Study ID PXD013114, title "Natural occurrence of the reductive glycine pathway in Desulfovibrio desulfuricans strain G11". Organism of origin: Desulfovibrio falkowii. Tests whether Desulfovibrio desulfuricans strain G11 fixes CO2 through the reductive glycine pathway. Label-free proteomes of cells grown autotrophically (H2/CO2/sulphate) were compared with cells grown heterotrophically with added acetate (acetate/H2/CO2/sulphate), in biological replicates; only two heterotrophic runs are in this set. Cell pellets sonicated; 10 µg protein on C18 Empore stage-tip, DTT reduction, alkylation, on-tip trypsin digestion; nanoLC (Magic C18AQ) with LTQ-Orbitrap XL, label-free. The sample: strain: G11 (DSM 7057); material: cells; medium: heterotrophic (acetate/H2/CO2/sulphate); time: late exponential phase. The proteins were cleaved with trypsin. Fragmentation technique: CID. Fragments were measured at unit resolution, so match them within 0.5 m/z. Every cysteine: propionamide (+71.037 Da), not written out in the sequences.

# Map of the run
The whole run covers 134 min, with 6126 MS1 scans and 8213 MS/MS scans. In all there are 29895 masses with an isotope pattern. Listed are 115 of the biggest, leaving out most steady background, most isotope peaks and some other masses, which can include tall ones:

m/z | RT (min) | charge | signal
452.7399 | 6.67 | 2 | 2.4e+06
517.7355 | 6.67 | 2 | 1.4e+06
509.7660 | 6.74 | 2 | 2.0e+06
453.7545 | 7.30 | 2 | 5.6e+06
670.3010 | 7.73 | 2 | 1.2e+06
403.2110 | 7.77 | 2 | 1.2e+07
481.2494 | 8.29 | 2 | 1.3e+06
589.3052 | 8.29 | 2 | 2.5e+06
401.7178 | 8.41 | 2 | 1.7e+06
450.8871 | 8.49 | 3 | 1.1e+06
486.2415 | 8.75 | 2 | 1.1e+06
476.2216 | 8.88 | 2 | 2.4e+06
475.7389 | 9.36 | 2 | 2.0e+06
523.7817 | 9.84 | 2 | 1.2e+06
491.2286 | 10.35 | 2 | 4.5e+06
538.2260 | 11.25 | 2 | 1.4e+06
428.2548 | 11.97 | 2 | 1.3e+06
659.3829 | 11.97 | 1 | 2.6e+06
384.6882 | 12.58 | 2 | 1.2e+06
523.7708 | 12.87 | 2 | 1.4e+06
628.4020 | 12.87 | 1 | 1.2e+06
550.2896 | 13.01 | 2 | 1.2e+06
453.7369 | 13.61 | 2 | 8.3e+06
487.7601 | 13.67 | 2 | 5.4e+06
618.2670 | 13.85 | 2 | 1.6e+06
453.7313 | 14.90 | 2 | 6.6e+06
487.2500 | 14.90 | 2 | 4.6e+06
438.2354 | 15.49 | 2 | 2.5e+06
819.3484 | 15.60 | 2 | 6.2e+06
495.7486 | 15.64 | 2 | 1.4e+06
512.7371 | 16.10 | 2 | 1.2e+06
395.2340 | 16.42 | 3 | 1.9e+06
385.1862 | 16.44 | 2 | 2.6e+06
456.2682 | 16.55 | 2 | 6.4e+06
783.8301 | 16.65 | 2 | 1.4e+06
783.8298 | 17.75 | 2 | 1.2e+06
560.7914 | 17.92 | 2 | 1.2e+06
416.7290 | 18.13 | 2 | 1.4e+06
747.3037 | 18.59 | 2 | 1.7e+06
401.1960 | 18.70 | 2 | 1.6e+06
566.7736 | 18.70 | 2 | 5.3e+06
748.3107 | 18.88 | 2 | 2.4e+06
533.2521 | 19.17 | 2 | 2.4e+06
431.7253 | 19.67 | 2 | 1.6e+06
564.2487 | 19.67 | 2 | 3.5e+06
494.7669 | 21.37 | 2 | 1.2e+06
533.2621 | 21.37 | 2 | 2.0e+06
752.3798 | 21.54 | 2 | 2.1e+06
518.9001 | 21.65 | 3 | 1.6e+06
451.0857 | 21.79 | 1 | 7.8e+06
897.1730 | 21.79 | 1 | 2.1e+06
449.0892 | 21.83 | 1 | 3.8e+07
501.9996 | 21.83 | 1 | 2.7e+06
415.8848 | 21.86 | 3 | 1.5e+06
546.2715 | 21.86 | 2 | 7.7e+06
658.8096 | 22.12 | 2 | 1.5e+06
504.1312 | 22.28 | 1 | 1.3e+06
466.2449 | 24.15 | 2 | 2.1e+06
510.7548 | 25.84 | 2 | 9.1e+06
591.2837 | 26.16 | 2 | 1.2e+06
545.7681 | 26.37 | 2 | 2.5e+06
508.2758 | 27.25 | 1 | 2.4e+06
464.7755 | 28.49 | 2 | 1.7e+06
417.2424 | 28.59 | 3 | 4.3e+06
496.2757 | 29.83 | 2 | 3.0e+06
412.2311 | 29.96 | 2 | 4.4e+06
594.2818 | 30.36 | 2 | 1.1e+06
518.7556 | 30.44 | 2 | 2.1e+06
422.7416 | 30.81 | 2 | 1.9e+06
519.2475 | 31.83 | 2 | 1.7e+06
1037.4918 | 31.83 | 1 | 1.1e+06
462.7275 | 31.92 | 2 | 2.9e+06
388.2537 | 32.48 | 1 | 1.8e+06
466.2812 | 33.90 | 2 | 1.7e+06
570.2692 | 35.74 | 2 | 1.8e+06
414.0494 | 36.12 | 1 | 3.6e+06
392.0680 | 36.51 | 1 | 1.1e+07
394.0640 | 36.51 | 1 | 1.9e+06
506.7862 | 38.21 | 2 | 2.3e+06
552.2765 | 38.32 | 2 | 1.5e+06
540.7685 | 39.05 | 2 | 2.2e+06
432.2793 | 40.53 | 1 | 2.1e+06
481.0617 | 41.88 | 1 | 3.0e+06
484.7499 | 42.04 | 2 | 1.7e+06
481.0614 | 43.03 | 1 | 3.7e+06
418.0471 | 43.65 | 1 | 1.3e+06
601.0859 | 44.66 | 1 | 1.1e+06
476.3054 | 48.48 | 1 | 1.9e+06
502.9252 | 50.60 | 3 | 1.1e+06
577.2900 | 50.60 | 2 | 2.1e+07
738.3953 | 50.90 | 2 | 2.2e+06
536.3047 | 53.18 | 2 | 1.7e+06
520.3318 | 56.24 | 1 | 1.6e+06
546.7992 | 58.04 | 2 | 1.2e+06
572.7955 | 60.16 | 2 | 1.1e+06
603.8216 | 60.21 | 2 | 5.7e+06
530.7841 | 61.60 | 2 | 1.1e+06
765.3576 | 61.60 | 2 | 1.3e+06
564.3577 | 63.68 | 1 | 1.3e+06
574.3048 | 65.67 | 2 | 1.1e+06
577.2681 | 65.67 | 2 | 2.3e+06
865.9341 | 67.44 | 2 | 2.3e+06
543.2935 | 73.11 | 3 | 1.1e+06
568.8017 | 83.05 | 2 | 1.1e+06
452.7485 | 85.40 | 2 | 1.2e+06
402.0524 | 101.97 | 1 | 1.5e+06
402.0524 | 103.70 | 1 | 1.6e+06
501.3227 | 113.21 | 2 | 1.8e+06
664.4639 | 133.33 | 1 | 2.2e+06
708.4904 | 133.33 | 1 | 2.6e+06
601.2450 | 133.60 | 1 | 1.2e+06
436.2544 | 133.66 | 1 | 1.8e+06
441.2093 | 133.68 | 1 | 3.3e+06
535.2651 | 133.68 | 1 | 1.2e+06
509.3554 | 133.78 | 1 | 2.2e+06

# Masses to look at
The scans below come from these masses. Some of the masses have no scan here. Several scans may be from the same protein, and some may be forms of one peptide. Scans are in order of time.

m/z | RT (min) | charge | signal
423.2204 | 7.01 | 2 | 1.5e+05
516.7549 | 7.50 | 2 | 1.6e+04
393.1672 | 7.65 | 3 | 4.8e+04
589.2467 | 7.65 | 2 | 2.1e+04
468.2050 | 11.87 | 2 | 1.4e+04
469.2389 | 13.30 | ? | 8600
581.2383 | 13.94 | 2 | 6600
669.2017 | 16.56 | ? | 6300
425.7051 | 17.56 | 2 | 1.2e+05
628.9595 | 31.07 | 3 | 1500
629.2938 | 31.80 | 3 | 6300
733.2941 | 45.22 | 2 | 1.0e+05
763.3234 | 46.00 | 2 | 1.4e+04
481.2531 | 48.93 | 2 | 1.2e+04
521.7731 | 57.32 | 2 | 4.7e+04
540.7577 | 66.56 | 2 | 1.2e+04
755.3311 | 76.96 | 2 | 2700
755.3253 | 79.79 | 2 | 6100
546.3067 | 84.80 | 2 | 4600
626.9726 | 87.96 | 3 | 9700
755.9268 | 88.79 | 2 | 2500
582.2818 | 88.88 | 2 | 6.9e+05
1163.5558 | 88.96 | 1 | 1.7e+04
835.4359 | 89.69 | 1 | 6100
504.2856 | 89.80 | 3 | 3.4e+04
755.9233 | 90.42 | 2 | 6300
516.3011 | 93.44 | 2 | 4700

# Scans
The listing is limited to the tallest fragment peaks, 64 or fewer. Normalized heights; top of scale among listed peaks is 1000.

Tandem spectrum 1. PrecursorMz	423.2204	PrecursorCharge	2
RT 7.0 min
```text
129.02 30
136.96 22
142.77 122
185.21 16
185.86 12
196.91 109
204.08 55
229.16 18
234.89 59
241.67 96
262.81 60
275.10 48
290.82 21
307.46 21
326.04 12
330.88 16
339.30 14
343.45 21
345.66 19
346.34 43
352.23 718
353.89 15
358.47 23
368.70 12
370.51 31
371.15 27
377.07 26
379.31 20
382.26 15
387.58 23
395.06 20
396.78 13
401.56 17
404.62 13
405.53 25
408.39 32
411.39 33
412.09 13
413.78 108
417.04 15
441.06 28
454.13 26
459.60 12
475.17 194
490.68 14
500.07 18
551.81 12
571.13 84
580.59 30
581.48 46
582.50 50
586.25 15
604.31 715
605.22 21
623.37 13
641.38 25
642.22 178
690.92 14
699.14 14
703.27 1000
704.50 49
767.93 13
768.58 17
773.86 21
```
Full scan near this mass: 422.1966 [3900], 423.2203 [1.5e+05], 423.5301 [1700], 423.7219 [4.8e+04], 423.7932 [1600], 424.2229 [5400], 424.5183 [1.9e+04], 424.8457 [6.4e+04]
Best match: AAVEEAAGK, confident, 99%
Source protein: HMA domain-containing protein (Defa_03180, A0ABQ0E557)
Fragment assignments: 204.08 y2 +GK, 275.10 y3 +A, 475.17 y5 +EA, 604.31 y6 +E, 703.27 y7 +V, 352.23 y7++, 387.58 y8++ +A, 371.15 b4, 571.13 b6 +EA, 642.22 b7 +A, 129.02 y1-H2O, 605.22 y6 iso1

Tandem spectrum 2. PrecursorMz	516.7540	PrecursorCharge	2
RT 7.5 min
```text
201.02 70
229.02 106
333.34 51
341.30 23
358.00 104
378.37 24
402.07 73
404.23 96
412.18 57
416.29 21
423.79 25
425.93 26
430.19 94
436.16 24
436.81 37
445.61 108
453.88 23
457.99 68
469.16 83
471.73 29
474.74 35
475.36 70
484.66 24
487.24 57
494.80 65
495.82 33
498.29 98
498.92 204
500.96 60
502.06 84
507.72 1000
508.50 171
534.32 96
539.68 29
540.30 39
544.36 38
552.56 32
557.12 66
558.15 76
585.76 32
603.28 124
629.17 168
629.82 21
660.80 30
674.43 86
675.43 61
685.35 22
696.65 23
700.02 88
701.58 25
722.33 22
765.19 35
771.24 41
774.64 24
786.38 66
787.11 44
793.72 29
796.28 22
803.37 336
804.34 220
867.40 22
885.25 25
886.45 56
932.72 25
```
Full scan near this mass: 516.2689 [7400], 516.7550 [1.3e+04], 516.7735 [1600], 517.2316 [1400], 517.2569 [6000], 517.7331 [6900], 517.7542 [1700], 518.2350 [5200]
Best match: AATDAGAAAASR, confident, 99%
Source protein: BMC domain-containing protein (Defa_09690, A0ABQ0E715)
Fragment assignments: 333.34 y3 +ASR, 404.23 y4 +A, 475.36 y5 +A, 603.28 y7 +GA, 674.43 y8 +A, 445.61 y10++ +TD, 430.19 b5, 487.24 b6 +G, 558.15 b7 +A, 629.17 b8 +A, 412.18 b5-H2O, 469.16 b6-H2O, 540.30 b7-H2O, 507.72 p-H2O++

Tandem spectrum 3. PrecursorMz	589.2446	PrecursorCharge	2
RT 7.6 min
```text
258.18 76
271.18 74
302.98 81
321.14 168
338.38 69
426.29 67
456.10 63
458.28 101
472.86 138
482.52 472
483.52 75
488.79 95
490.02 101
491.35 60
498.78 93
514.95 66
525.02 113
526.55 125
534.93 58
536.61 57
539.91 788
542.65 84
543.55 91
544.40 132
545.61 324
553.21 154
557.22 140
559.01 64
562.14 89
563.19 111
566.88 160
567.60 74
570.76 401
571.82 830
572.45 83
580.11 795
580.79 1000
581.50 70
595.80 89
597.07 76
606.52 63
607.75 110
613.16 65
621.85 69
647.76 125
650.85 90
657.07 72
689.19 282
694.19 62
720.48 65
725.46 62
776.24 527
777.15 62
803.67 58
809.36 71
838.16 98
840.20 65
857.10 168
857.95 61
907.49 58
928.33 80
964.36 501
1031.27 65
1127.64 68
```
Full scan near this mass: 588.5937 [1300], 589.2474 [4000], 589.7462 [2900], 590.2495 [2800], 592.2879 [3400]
Best match: VNGMSCGHCK, probable, 90%
Source protein: HMA domain-containing protein (Defa_03180, A0ABQ0E557)
Fragment assignments: 321.14 y2 +CK, 458.28 y3 +H, 689.19 y5 +CG, 776.24 y6 +S, 964.36 y8 +GM, 482.52 y8++, 539.91 y9++ +N, 271.18 b3 +VNG, 1031.27 b9, 840.20 b8-NH3, 580.11 p-H2O++, 777.15 y6 iso1

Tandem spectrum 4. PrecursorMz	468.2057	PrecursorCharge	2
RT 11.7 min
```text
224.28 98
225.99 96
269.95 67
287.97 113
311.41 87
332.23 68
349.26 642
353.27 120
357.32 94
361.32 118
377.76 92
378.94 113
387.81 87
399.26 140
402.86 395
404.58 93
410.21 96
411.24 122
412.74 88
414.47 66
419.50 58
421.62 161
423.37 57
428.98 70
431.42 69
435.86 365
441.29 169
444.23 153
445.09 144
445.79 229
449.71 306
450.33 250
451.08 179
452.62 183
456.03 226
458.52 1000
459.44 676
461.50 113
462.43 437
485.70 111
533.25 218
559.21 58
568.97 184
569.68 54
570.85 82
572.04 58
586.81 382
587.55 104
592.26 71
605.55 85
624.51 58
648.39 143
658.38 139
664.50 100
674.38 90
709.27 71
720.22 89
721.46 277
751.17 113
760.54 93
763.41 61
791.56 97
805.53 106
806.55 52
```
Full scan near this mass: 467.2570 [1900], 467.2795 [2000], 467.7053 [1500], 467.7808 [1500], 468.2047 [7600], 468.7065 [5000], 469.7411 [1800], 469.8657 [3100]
Best match: DGDDALSSR, confident, 99%
Source protein: ATP synthase subunit delta (atpH, A0ABQ0ECV5)
Fragment assignments: 349.26 y3 +SSR, 462.43 y4 +L, 533.25 y5 +A, 648.39 y6 +D, 763.41 y7 +D, 287.97 b3 +DGD, 674.38 b7, 332.23 y3-NH3, 269.95 b3-H2O, 559.21 a6

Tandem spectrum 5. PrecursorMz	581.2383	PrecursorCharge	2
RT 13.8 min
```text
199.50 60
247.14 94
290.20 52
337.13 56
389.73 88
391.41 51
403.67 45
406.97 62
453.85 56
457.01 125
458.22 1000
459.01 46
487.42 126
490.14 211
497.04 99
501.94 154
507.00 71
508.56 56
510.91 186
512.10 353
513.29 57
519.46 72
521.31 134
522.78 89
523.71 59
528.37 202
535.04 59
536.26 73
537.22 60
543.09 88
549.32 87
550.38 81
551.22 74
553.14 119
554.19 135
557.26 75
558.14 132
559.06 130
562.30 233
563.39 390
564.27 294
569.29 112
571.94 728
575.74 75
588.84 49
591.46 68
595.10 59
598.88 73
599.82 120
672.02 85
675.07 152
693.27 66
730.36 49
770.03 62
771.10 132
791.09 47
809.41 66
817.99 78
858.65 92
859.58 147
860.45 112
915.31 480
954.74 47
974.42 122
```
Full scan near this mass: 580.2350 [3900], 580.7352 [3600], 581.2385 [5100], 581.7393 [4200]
Best match: DMPDDTPDQK, confident, 99%
Source protein: 5'-deoxynucleotidase (Defa_25350, A0ABQ0EBD0)
Fragment assignments: 487.42 y4, 915.31 y8, 458.22 y8++, 247.14 b2 +DM, 675.07 b6, 571.94 p-H2O++

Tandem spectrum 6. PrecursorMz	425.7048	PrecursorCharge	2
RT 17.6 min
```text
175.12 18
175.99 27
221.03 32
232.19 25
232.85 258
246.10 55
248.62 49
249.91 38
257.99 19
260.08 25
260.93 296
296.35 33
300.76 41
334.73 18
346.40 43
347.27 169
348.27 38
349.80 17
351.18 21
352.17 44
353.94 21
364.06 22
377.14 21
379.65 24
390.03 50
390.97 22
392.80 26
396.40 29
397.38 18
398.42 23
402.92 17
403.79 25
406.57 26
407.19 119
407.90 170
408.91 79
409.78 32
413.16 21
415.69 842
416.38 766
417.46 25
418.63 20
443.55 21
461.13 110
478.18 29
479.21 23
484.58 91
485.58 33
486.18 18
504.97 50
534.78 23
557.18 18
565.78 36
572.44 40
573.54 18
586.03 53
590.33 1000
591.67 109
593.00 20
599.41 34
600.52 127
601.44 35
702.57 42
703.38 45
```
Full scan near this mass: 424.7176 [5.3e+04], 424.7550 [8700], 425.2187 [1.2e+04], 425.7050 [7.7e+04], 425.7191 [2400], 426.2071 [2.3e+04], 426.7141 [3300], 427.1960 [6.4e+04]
Best match: FLEDNGR, confident, 99%
Source protein: Uncharacterized protein (Defa_01710, A0ABQ0E4M2)
Fragment assignments: 232.19 y2 +GR, 461.13 y4 +DN, 590.33 y5 +E, 703.38 y6 +L, 260.93 b2 +FL, 390.03 b3 +E, 416.38 p-H2O++

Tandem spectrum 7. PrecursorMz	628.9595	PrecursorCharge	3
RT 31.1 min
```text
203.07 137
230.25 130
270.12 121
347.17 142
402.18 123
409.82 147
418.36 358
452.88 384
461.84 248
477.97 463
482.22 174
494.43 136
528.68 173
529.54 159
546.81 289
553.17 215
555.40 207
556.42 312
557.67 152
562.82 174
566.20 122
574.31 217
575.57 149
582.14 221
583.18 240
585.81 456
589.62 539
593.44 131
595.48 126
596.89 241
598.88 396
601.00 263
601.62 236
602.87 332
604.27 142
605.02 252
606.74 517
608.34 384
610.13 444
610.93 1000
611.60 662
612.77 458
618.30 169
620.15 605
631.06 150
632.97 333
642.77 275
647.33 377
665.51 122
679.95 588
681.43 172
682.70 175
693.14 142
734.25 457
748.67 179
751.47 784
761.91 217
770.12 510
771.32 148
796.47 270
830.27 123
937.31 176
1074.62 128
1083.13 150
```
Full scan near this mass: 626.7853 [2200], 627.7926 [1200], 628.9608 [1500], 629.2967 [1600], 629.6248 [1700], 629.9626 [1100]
Best match: ADSASSHGSPLGEDGVAATR, probable, 90%
Source protein: Transketolase (tkt, A0ABQ0EAU1)
Fragment assignments: 347.17 y3 +ATR, 418.36 y4 +A, 574.31 y6 +GV, 409.82 y8++ +ED, 598.88 b13++, 734.25 b16++ +DGV, 770.12 b17++ +A, 796.47 b18-H2O++

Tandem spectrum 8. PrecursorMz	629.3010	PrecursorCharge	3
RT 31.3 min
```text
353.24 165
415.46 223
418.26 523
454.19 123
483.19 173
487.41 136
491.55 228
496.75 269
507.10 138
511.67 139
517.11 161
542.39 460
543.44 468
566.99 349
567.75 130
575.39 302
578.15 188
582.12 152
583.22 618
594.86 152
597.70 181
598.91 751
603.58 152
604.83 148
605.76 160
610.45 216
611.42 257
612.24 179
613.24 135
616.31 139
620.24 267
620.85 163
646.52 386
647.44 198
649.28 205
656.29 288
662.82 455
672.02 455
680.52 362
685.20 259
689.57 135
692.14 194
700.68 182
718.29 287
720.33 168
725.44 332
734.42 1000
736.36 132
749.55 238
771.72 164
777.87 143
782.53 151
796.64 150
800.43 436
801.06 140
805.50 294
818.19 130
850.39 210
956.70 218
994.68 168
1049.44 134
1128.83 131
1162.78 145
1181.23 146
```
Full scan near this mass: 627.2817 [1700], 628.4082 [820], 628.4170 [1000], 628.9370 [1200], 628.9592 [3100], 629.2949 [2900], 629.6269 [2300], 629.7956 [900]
Best match: ADSASSHGSPLGEDGVAATR at M+1, possible, 55%
Source protein: Transketolase (tkt, A0ABQ0EAU1), if the peptide is right
Fragment assignments: 418.26 y4, 689.57 y7 +DGV, 543.44 y11++, 850.39 y18++, 566.99 y18+++, 800.43 b9, 598.91 b13++, 734.42 b16++ +DGV, 805.50 b18++ +AA, 725.44 b16-H2O++, 656.29 b7 or b14++

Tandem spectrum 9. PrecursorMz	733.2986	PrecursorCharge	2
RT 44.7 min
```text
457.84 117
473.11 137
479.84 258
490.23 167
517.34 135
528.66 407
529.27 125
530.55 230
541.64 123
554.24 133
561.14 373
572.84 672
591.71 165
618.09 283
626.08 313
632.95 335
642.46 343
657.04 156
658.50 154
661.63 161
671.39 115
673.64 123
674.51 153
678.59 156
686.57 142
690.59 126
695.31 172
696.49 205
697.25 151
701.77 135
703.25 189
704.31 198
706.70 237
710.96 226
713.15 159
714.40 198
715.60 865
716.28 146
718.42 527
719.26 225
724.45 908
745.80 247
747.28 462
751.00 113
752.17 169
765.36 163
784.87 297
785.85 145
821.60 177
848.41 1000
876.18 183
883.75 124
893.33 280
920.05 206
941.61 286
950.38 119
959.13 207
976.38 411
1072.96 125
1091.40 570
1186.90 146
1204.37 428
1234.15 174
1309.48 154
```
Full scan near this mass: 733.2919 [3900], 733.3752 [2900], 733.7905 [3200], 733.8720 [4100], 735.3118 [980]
Best match: FNLDQTCGGCEH, confident, 99%
Source protein: NifB/NifX family molybdenum-iron cluster-binding protein (Defa_03320, A0ABQ0E545)
Fragment assignments: 747.28 y6, 848.41 y7 +T, 976.38 y8 +Q, 1091.40 y9 +D, 1204.37 y10 +L, 490.23 b4, 618.09 b5 +Q, 893.33 b7 +TC, 950.38 b8 +G, 473.11 b4-NH3, 724.45 p-H2O++

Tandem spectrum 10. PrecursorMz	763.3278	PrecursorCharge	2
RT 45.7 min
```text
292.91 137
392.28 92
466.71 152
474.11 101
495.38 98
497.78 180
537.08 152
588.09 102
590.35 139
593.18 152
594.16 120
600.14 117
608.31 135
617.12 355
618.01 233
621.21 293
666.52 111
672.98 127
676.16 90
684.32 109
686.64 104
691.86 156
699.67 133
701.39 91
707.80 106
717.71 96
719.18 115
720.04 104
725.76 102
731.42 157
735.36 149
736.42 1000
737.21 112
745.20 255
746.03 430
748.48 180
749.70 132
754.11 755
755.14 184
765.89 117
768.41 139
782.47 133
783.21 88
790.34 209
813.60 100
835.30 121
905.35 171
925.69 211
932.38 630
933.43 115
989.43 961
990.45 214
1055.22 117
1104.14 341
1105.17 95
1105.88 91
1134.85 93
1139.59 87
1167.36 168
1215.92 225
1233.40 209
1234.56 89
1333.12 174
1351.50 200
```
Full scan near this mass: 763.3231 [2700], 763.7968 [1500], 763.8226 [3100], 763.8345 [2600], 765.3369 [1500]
Best match: YEEDGPVDM[Oxidation]DALR, confident, 99%
Source protein: HMA domain-containing protein (Defa_03180, A0ABQ0E557)
Fragment assignments: 474.11 y4, 621.21 y5 +M[Oxidation], 736.42 y6 +D, 835.30 y7 +V, 932.38 y8 +P, 466.71 y8++, 989.43 y9 +G, 495.38 y9++, 1233.40 y11 +ED, 617.12 y11++, 537.08 b4, 594.16 b5 +G, 790.34 b7 +PV, 905.35 b8 +D, 1167.36 b10 +M[Oxidation]D, 1351.50 b12 +AL, 754.11 p-H2O++, 933.43 y8 iso1, 990.45 y9 iso1, 1234.56 y11 iso1

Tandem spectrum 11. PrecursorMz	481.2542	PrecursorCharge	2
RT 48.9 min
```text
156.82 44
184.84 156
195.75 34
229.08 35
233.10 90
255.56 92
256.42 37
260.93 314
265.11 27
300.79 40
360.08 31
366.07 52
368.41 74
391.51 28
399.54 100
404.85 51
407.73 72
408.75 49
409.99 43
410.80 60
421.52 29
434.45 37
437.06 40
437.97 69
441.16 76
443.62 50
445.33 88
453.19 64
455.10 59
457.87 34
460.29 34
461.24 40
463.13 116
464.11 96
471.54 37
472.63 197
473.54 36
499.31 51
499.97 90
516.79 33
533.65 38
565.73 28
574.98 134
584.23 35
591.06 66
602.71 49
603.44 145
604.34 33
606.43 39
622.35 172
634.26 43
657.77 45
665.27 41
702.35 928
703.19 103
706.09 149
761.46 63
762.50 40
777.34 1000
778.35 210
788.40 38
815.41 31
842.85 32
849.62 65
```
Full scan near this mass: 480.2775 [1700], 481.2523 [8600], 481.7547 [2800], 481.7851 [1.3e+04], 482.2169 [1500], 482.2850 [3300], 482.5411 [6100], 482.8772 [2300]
Best match: ALAMDAIEK, confident, 99%
Source protein: Transketolase (tkt, A0ABQ0EAU1)
Fragment assignments: 574.98 y5, 706.09 y6 +M, 777.34 y7 +A, 184.84 b2 +AL, 778.35 y7 iso1

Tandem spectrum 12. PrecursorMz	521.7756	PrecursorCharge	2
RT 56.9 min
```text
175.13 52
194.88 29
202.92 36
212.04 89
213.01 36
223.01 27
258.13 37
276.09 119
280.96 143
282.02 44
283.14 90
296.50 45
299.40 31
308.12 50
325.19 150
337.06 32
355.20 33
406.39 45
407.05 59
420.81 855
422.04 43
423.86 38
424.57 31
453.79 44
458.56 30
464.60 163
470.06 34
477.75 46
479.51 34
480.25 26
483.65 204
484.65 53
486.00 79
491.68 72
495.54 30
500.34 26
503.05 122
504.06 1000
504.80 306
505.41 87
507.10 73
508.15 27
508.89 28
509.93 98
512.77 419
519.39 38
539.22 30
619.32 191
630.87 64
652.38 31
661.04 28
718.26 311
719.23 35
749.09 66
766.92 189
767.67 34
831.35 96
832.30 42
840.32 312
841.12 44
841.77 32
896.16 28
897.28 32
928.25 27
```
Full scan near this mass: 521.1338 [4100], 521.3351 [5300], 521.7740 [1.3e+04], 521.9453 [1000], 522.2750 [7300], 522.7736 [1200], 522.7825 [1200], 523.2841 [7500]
Best match: NPLVDLDEK, confident, 99%
Source protein: HMA domain-containing protein (Defa_03180, A0ABQ0E557)
Fragment assignments: 276.09 y2 +EK, 504.06 y4 +LD, 619.32 y5 +D, 718.26 y6 +V, 831.35 y7 +L, 464.60 y8++ +P, 212.04 b2 +NP, 325.19 b3 +L, 539.22 b5 +VD, 652.38 b6 +L, 258.13 y2-H2O, 194.88 b2-NH3, 308.12 b3-NH3, 512.77 p-H2O++, 719.23 y6 iso1, 832.30 y7 iso1

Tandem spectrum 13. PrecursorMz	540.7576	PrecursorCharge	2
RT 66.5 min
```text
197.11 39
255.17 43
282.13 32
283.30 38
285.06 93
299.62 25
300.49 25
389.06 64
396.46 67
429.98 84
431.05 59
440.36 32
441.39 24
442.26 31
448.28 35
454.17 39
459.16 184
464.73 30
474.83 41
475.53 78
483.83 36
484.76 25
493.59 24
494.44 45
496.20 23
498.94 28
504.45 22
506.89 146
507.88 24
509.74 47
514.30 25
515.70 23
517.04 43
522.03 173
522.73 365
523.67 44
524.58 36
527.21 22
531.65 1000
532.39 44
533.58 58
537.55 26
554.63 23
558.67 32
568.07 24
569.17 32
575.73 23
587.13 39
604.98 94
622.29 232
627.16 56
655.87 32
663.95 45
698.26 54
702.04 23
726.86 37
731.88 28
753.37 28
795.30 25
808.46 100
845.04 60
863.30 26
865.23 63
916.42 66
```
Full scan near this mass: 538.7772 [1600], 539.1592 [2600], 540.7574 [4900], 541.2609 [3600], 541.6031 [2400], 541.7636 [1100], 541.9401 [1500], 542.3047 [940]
Best match: GGTGWGAEFAK, confident, 99%
Source protein: Uncharacterized protein (Defa_01710, A0ABQ0E4M2)
Fragment assignments: 622.29 y6, 808.46 y7 +W, 459.16 b5, 587.13 b7 +GA, 863.30 b9 +EF, 255.17 b4-H2O, 569.17 b7-H2O, 698.26 b8-H2O, 916.42 b10-H2O, 531.65 p-H2O++

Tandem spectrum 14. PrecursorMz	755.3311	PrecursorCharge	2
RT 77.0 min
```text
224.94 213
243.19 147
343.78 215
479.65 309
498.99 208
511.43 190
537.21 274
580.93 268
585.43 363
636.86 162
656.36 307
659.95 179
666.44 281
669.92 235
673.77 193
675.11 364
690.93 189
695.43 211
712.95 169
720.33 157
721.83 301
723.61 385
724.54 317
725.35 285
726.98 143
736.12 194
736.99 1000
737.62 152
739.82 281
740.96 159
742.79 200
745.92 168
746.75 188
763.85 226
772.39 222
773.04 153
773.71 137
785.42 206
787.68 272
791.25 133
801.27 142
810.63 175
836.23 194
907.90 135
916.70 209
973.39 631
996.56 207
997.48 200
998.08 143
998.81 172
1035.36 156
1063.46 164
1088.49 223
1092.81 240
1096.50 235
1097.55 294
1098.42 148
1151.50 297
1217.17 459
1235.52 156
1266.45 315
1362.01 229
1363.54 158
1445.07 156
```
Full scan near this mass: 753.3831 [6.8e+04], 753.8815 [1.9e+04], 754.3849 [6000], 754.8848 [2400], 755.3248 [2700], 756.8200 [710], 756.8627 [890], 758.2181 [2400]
Against scan 10, this peptide measures about 15.99 Da lighter. Shared peaks include scan 10's b4. Shifted by that mass: scan 10's b10 to 1151.50, y6 to 720.33, y9 to 973.39, y11 to 1217.17.
Best match: YEEDGPVDMDALR, confident, 99%
Source protein: HMA domain-containing protein (Defa_03180, A0ABQ0E557)
Fragment assignments: 720.33 y6, 973.39 y9 +GPV, 1088.49 y10 +D, 1217.17 y11 +E, 673.77 y12++ +E, 537.21 b4, 1151.50 b10, 772.39 b7-H2O

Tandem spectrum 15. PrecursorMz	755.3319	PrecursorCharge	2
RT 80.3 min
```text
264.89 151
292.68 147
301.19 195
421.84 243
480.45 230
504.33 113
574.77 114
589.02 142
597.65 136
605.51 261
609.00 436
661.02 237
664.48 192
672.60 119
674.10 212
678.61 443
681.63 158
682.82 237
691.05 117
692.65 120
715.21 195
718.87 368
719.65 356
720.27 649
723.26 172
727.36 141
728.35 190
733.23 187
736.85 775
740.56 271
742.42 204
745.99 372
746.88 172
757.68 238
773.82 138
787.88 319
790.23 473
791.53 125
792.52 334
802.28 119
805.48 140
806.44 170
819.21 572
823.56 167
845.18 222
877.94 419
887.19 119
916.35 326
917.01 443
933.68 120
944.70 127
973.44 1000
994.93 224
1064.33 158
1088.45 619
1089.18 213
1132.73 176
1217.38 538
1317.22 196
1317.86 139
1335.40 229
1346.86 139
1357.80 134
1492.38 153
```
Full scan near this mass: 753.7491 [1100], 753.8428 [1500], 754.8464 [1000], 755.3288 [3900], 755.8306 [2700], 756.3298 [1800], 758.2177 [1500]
Same precursor as scan 14, but 3 min later. Recurring here: scan 14's y6, y9, y10 and y11.
Best match: YEEDGPVDMDALR, confident, 99%
Source protein: HMA domain-containing protein (Defa_03180, A0ABQ0E557)
Fragment assignments: 720.27 y6, 819.21 y7 +V, 916.35 y8 +P, 973.44 y9 +G, 1088.45 y10 +D, 1217.38 y11 +E, 609.00 y11++, 421.84 b3 +YEE, 691.05 b6 +DGP, 790.23 b7 +V, 1335.40 b12, 802.28 y7-NH3, 887.19 b8-H2O, 264.89 a2, 745.99 p-H2O++

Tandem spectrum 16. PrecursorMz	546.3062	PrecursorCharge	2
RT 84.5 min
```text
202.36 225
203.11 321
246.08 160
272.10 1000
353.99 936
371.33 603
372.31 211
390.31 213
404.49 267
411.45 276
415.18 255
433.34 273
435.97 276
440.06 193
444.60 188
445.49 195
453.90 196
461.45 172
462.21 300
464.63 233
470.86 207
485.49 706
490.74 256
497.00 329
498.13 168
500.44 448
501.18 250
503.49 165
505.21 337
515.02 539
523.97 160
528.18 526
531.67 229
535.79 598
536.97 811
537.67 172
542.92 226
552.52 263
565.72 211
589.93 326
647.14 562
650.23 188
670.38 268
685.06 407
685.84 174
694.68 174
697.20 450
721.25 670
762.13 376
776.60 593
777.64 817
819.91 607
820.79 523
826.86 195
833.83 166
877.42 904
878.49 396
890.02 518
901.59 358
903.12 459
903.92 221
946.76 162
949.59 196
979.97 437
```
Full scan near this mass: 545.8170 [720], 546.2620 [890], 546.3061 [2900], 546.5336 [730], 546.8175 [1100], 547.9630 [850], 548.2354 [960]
Best match: TTLEYLVPR, probable, 95%
Source protein: Transketolase (tkt, A0ABQ0EAU1)
Fragment assignments: 272.10 y2 +PR, 371.33 y3 +V, 647.14 y5 +YL, 776.60 y6 +E, 203.11 b2 +TT, 721.25 b6, 445.49 y7++ or b4, 536.97 p-H2O++, 372.31 y3 iso1

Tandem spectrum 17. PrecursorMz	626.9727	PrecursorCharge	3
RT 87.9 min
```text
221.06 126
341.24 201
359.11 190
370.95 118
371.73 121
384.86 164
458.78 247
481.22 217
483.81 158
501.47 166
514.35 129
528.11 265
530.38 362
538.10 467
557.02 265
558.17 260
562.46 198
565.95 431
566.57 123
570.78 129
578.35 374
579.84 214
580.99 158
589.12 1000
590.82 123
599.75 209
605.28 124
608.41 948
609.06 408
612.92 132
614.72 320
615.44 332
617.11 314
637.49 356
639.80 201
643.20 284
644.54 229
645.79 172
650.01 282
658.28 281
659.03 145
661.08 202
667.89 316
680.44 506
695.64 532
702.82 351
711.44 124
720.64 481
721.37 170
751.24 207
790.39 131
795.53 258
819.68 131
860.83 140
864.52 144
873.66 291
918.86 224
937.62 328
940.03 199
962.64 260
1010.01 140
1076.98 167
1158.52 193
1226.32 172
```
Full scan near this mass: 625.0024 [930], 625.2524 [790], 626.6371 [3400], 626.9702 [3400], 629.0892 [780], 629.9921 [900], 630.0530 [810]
Best match: VLRYEEDGPVDMDALR at M+1, confident, 99%
Source protein: HMA domain-containing protein (Defa_03180, A0ABQ0E557)
Fragment assignments: 359.11 y3 +ALR, 605.28 y5 +MD, 458.78 y8++ +PVD, 609.06 y11++ +EDG, 790.39 b6, 962.64 b8 +DG, 530.38 b9++ +P, 1158.52 b10 +V, 579.84 b10++, 637.49 b11++ +D, 702.82 b12++ +M, 514.35 b4-H2O, 570.78 b10-H2O++, 341.24 a3 or y3-H2O

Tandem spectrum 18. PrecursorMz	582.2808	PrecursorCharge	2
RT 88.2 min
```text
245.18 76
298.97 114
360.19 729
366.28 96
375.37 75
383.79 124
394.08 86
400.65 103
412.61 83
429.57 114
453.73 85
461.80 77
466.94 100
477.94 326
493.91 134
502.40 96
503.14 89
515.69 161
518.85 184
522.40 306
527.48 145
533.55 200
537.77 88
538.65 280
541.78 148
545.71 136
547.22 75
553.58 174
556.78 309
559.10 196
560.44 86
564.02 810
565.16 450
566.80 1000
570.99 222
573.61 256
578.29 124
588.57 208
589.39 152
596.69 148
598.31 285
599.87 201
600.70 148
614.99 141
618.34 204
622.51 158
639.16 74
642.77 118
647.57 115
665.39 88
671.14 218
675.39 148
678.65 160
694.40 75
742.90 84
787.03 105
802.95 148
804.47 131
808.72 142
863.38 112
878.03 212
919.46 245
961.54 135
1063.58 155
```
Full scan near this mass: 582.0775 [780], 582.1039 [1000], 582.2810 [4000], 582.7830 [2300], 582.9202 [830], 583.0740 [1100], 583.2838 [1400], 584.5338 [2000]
Best match: TAISNIGFDPE, probable, 90%
Source protein: HMA domain-containing protein (Defa_03180, A0ABQ0E557)
Fragment assignments: 245.18 y2 +PE, 360.19 y3 +D, 564.02 y5 +GF, 878.03 y8 +SNI, 919.46 b9, 639.16 b7-H2O

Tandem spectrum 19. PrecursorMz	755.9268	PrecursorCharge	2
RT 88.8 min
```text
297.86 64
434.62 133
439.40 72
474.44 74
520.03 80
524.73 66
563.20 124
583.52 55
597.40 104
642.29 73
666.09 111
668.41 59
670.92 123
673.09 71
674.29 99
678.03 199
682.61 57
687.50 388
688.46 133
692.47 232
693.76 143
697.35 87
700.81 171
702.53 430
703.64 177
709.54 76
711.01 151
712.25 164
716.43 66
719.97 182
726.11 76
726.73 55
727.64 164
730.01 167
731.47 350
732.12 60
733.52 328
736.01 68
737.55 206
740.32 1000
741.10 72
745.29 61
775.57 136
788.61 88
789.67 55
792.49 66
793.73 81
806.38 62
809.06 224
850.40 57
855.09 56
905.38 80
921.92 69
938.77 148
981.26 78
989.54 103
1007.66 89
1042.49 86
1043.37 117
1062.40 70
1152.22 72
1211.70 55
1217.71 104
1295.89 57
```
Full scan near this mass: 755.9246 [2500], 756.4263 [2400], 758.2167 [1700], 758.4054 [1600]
Best match: VAGIKNPLVDLDEK, probable, 90%
Source protein: HMA domain-containing protein (Defa_03180, A0ABQ0E557)
Fragment assignments: 1042.49 y9, 642.29 y11++ +IK, 670.92 y12++ +G, 583.52 b6, 793.73 b8 +PL, 1007.66 b10 +VD, 775.57 b8-H2O, 989.54 b10-H2O, 1217.71 b12-H2O

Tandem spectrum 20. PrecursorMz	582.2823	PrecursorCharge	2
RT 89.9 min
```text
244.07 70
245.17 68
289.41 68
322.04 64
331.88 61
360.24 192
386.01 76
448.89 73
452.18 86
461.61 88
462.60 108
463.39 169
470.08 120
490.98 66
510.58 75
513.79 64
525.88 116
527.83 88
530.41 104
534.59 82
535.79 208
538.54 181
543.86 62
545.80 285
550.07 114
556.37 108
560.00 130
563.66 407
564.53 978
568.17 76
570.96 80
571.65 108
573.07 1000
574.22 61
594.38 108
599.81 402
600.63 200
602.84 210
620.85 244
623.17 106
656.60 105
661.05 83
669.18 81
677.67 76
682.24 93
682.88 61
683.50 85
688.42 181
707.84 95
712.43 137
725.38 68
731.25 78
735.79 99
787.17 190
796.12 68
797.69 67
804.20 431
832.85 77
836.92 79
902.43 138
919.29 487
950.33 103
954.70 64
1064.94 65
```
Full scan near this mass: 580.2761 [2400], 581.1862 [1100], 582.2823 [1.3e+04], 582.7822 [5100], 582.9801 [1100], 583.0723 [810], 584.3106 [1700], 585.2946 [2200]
Best match: TAISNIGFDPE, probable, 90%
Source protein: HMA domain-containing protein (Defa_03180, A0ABQ0E557)
Fragment assignments: 360.24 y3 +DPE, 564.53 y5 +GF, 919.29 b9, 902.43 b9-NH3, 573.07 p-H2O++

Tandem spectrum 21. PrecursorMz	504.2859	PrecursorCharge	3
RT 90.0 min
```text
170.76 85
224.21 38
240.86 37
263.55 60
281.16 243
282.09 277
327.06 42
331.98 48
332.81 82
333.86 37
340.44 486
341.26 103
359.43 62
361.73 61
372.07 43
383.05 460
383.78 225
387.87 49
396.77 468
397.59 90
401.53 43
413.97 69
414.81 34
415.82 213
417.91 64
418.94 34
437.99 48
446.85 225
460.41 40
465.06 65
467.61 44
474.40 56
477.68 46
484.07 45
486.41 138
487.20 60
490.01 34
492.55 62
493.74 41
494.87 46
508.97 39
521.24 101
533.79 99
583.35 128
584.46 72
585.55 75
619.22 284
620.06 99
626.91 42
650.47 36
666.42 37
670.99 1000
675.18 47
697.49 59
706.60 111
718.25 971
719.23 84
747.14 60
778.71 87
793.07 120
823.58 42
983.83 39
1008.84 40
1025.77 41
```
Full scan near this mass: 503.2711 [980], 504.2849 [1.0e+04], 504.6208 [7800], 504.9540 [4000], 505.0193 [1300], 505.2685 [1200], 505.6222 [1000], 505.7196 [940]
Best match: VAGIKNPLVDLDEK, confident, 99%
Source protein: HMA domain-containing protein (Defa_03180, A0ABQ0E557)
Fragment assignments: 619.22 y5, 718.25 y6 +V, 670.99 y12++, 706.60 y13++ +A, 583.35 b6, 340.44 b7++ +P, 396.77 b8++ +L, 446.85 b9++ +V, 620.06 y5 iso1, 719.23 y6 iso1

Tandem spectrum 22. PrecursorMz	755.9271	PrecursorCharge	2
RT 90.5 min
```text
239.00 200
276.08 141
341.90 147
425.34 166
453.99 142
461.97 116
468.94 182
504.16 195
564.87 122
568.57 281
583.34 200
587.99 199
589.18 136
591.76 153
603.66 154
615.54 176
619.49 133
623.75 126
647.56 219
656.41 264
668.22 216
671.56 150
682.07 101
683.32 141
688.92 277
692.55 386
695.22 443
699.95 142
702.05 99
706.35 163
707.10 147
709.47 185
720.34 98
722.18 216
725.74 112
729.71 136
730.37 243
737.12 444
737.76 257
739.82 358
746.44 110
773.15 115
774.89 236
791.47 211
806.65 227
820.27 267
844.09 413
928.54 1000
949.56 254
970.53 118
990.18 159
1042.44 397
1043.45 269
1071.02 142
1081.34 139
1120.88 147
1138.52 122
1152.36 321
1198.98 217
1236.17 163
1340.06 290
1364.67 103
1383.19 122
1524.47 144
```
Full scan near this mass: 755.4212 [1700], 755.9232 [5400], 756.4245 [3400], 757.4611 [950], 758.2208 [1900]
Same neutral mass as scan 21, in a different charge state and at about the same time. The peaks in common include scan 21's b6, y5 and y13++.
Best match: VAGIKNPLVDLDEK, confident, 99%
Source protein: HMA domain-containing protein (Defa_03180, A0ABQ0E557)
Fragment assignments: 276.08 y2 +EK, 504.16 y4 +LD, 619.49 y5 +D, 928.54 y8 +PLV, 1042.44 y9 +N, 706.35 y13++, 583.34 b6, 1364.67 b13, 1043.45 y9 iso1

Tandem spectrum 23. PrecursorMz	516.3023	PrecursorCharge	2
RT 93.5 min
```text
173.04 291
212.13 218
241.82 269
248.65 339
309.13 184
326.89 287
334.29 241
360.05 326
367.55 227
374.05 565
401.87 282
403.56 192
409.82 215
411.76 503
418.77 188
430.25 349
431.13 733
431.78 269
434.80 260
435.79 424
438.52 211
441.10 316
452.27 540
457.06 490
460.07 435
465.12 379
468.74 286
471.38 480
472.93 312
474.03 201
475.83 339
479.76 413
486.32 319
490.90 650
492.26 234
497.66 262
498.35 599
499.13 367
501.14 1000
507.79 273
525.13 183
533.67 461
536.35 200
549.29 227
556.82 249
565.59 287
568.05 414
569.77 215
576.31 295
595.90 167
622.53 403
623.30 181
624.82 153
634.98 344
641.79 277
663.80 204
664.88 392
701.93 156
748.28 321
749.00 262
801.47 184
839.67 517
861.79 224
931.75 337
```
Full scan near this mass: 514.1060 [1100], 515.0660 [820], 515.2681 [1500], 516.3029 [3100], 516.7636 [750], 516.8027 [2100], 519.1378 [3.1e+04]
Best match: VAIQNLFAR, probable, 85%
Source protein: Uncharacterized protein (Defa_01710, A0ABQ0E4M2)
Fragment assignments: 748.28 y6

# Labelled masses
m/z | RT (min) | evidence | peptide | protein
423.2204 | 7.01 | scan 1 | AAVEEAAGK | HMA domain-containing protein (A0ABQ0E557)
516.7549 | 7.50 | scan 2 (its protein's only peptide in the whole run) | AATDAGAAAASR | BMC domain-containing protein (A0ABQ0E715) (rests on one peptide)
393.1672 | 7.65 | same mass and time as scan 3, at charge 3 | VNGMSCGHCK | HMA domain-containing protein (A0ABQ0E557)
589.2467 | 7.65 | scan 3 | VNGMSCGHCK | HMA domain-containing protein (A0ABQ0E557)
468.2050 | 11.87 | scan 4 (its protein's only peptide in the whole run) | DGDDALSSR | atpH (rests on one peptide)
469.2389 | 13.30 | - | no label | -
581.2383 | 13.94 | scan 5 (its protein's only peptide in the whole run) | DMPDDTPDQK | 5'-deoxynucleotidase (A0ABQ0EBD0) (rests on one peptide)
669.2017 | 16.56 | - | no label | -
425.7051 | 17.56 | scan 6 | FLEDNGR | Uncharacterized protein (A0ABQ0E4M2)
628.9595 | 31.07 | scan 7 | ADSASSHGSPLGEDGVAATR | tkt
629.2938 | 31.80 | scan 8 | ADSASSHGSPLGEDGVAATR at M+1 (uncertain) | tkt, if the peptide is right
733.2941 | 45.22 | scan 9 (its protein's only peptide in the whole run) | FNLDQTCGGCEH | NifB/NifX family molybdenum-iron cluster-binding protein (A0ABQ0E545) (rests on one peptide)
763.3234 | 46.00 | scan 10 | YEEDGPVDM[Oxidation]DALR | HMA domain-containing protein (A0ABQ0E557)
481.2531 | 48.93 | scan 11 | ALAMDAIEK | tkt
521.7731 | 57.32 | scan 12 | NPLVDLDEK | HMA domain-containing protein (A0ABQ0E557)
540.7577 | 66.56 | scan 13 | GGTGWGAEFAK | Uncharacterized protein (A0ABQ0E4M2)
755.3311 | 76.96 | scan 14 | YEEDGPVDMDALR | HMA domain-containing protein (A0ABQ0E557)
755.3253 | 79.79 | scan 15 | YEEDGPVDMDALR | HMA domain-containing protein (A0ABQ0E557)
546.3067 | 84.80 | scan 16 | TTLEYLVPR | tkt
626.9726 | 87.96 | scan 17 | VLRYEEDGPVDMDALR at M+1 | HMA domain-containing protein (A0ABQ0E557)
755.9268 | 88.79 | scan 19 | VAGIKNPLVDLDEK | HMA domain-containing protein (A0ABQ0E557)
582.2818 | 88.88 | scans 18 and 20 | TAISNIGFDPE | HMA domain-containing protein (A0ABQ0E557)
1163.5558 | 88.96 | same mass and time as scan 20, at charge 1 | TAISNIGFDPE | HMA domain-containing protein (A0ABQ0E557)
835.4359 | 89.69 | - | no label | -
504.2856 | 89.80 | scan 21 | VAGIKNPLVDLDEK | HMA domain-containing protein (A0ABQ0E557)
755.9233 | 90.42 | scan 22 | VAGIKNPLVDLDEK | HMA domain-containing protein (A0ABQ0E557)
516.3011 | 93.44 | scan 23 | VAIQNLFAR | Uncharacterized protein (A0ABQ0E4M2)

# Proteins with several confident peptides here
- Scans 1, 3, 10, 12, 14, 15, 17, 18, 19, 20, 21 and 22: 7 peptides of HMA domain-containing protein (Defa_03180, A0ABQ0E557). These scans cover residues 6-65 of its 65 residues.
- Scans 6, 13 and 23: 3 peptides of Uncharacterized protein (Defa_01710, A0ABQ0E4M2). These scans cover residues 111-121 and 165-180 of its 184 residues.
- Scans 7, 11 and 16: 3 peptides of Transketolase (tkt, A0ABQ0EAU1). These scans cover residues 13-21, 254-273 and 362-370 of its 667 residues. Scan 8 may belong here too.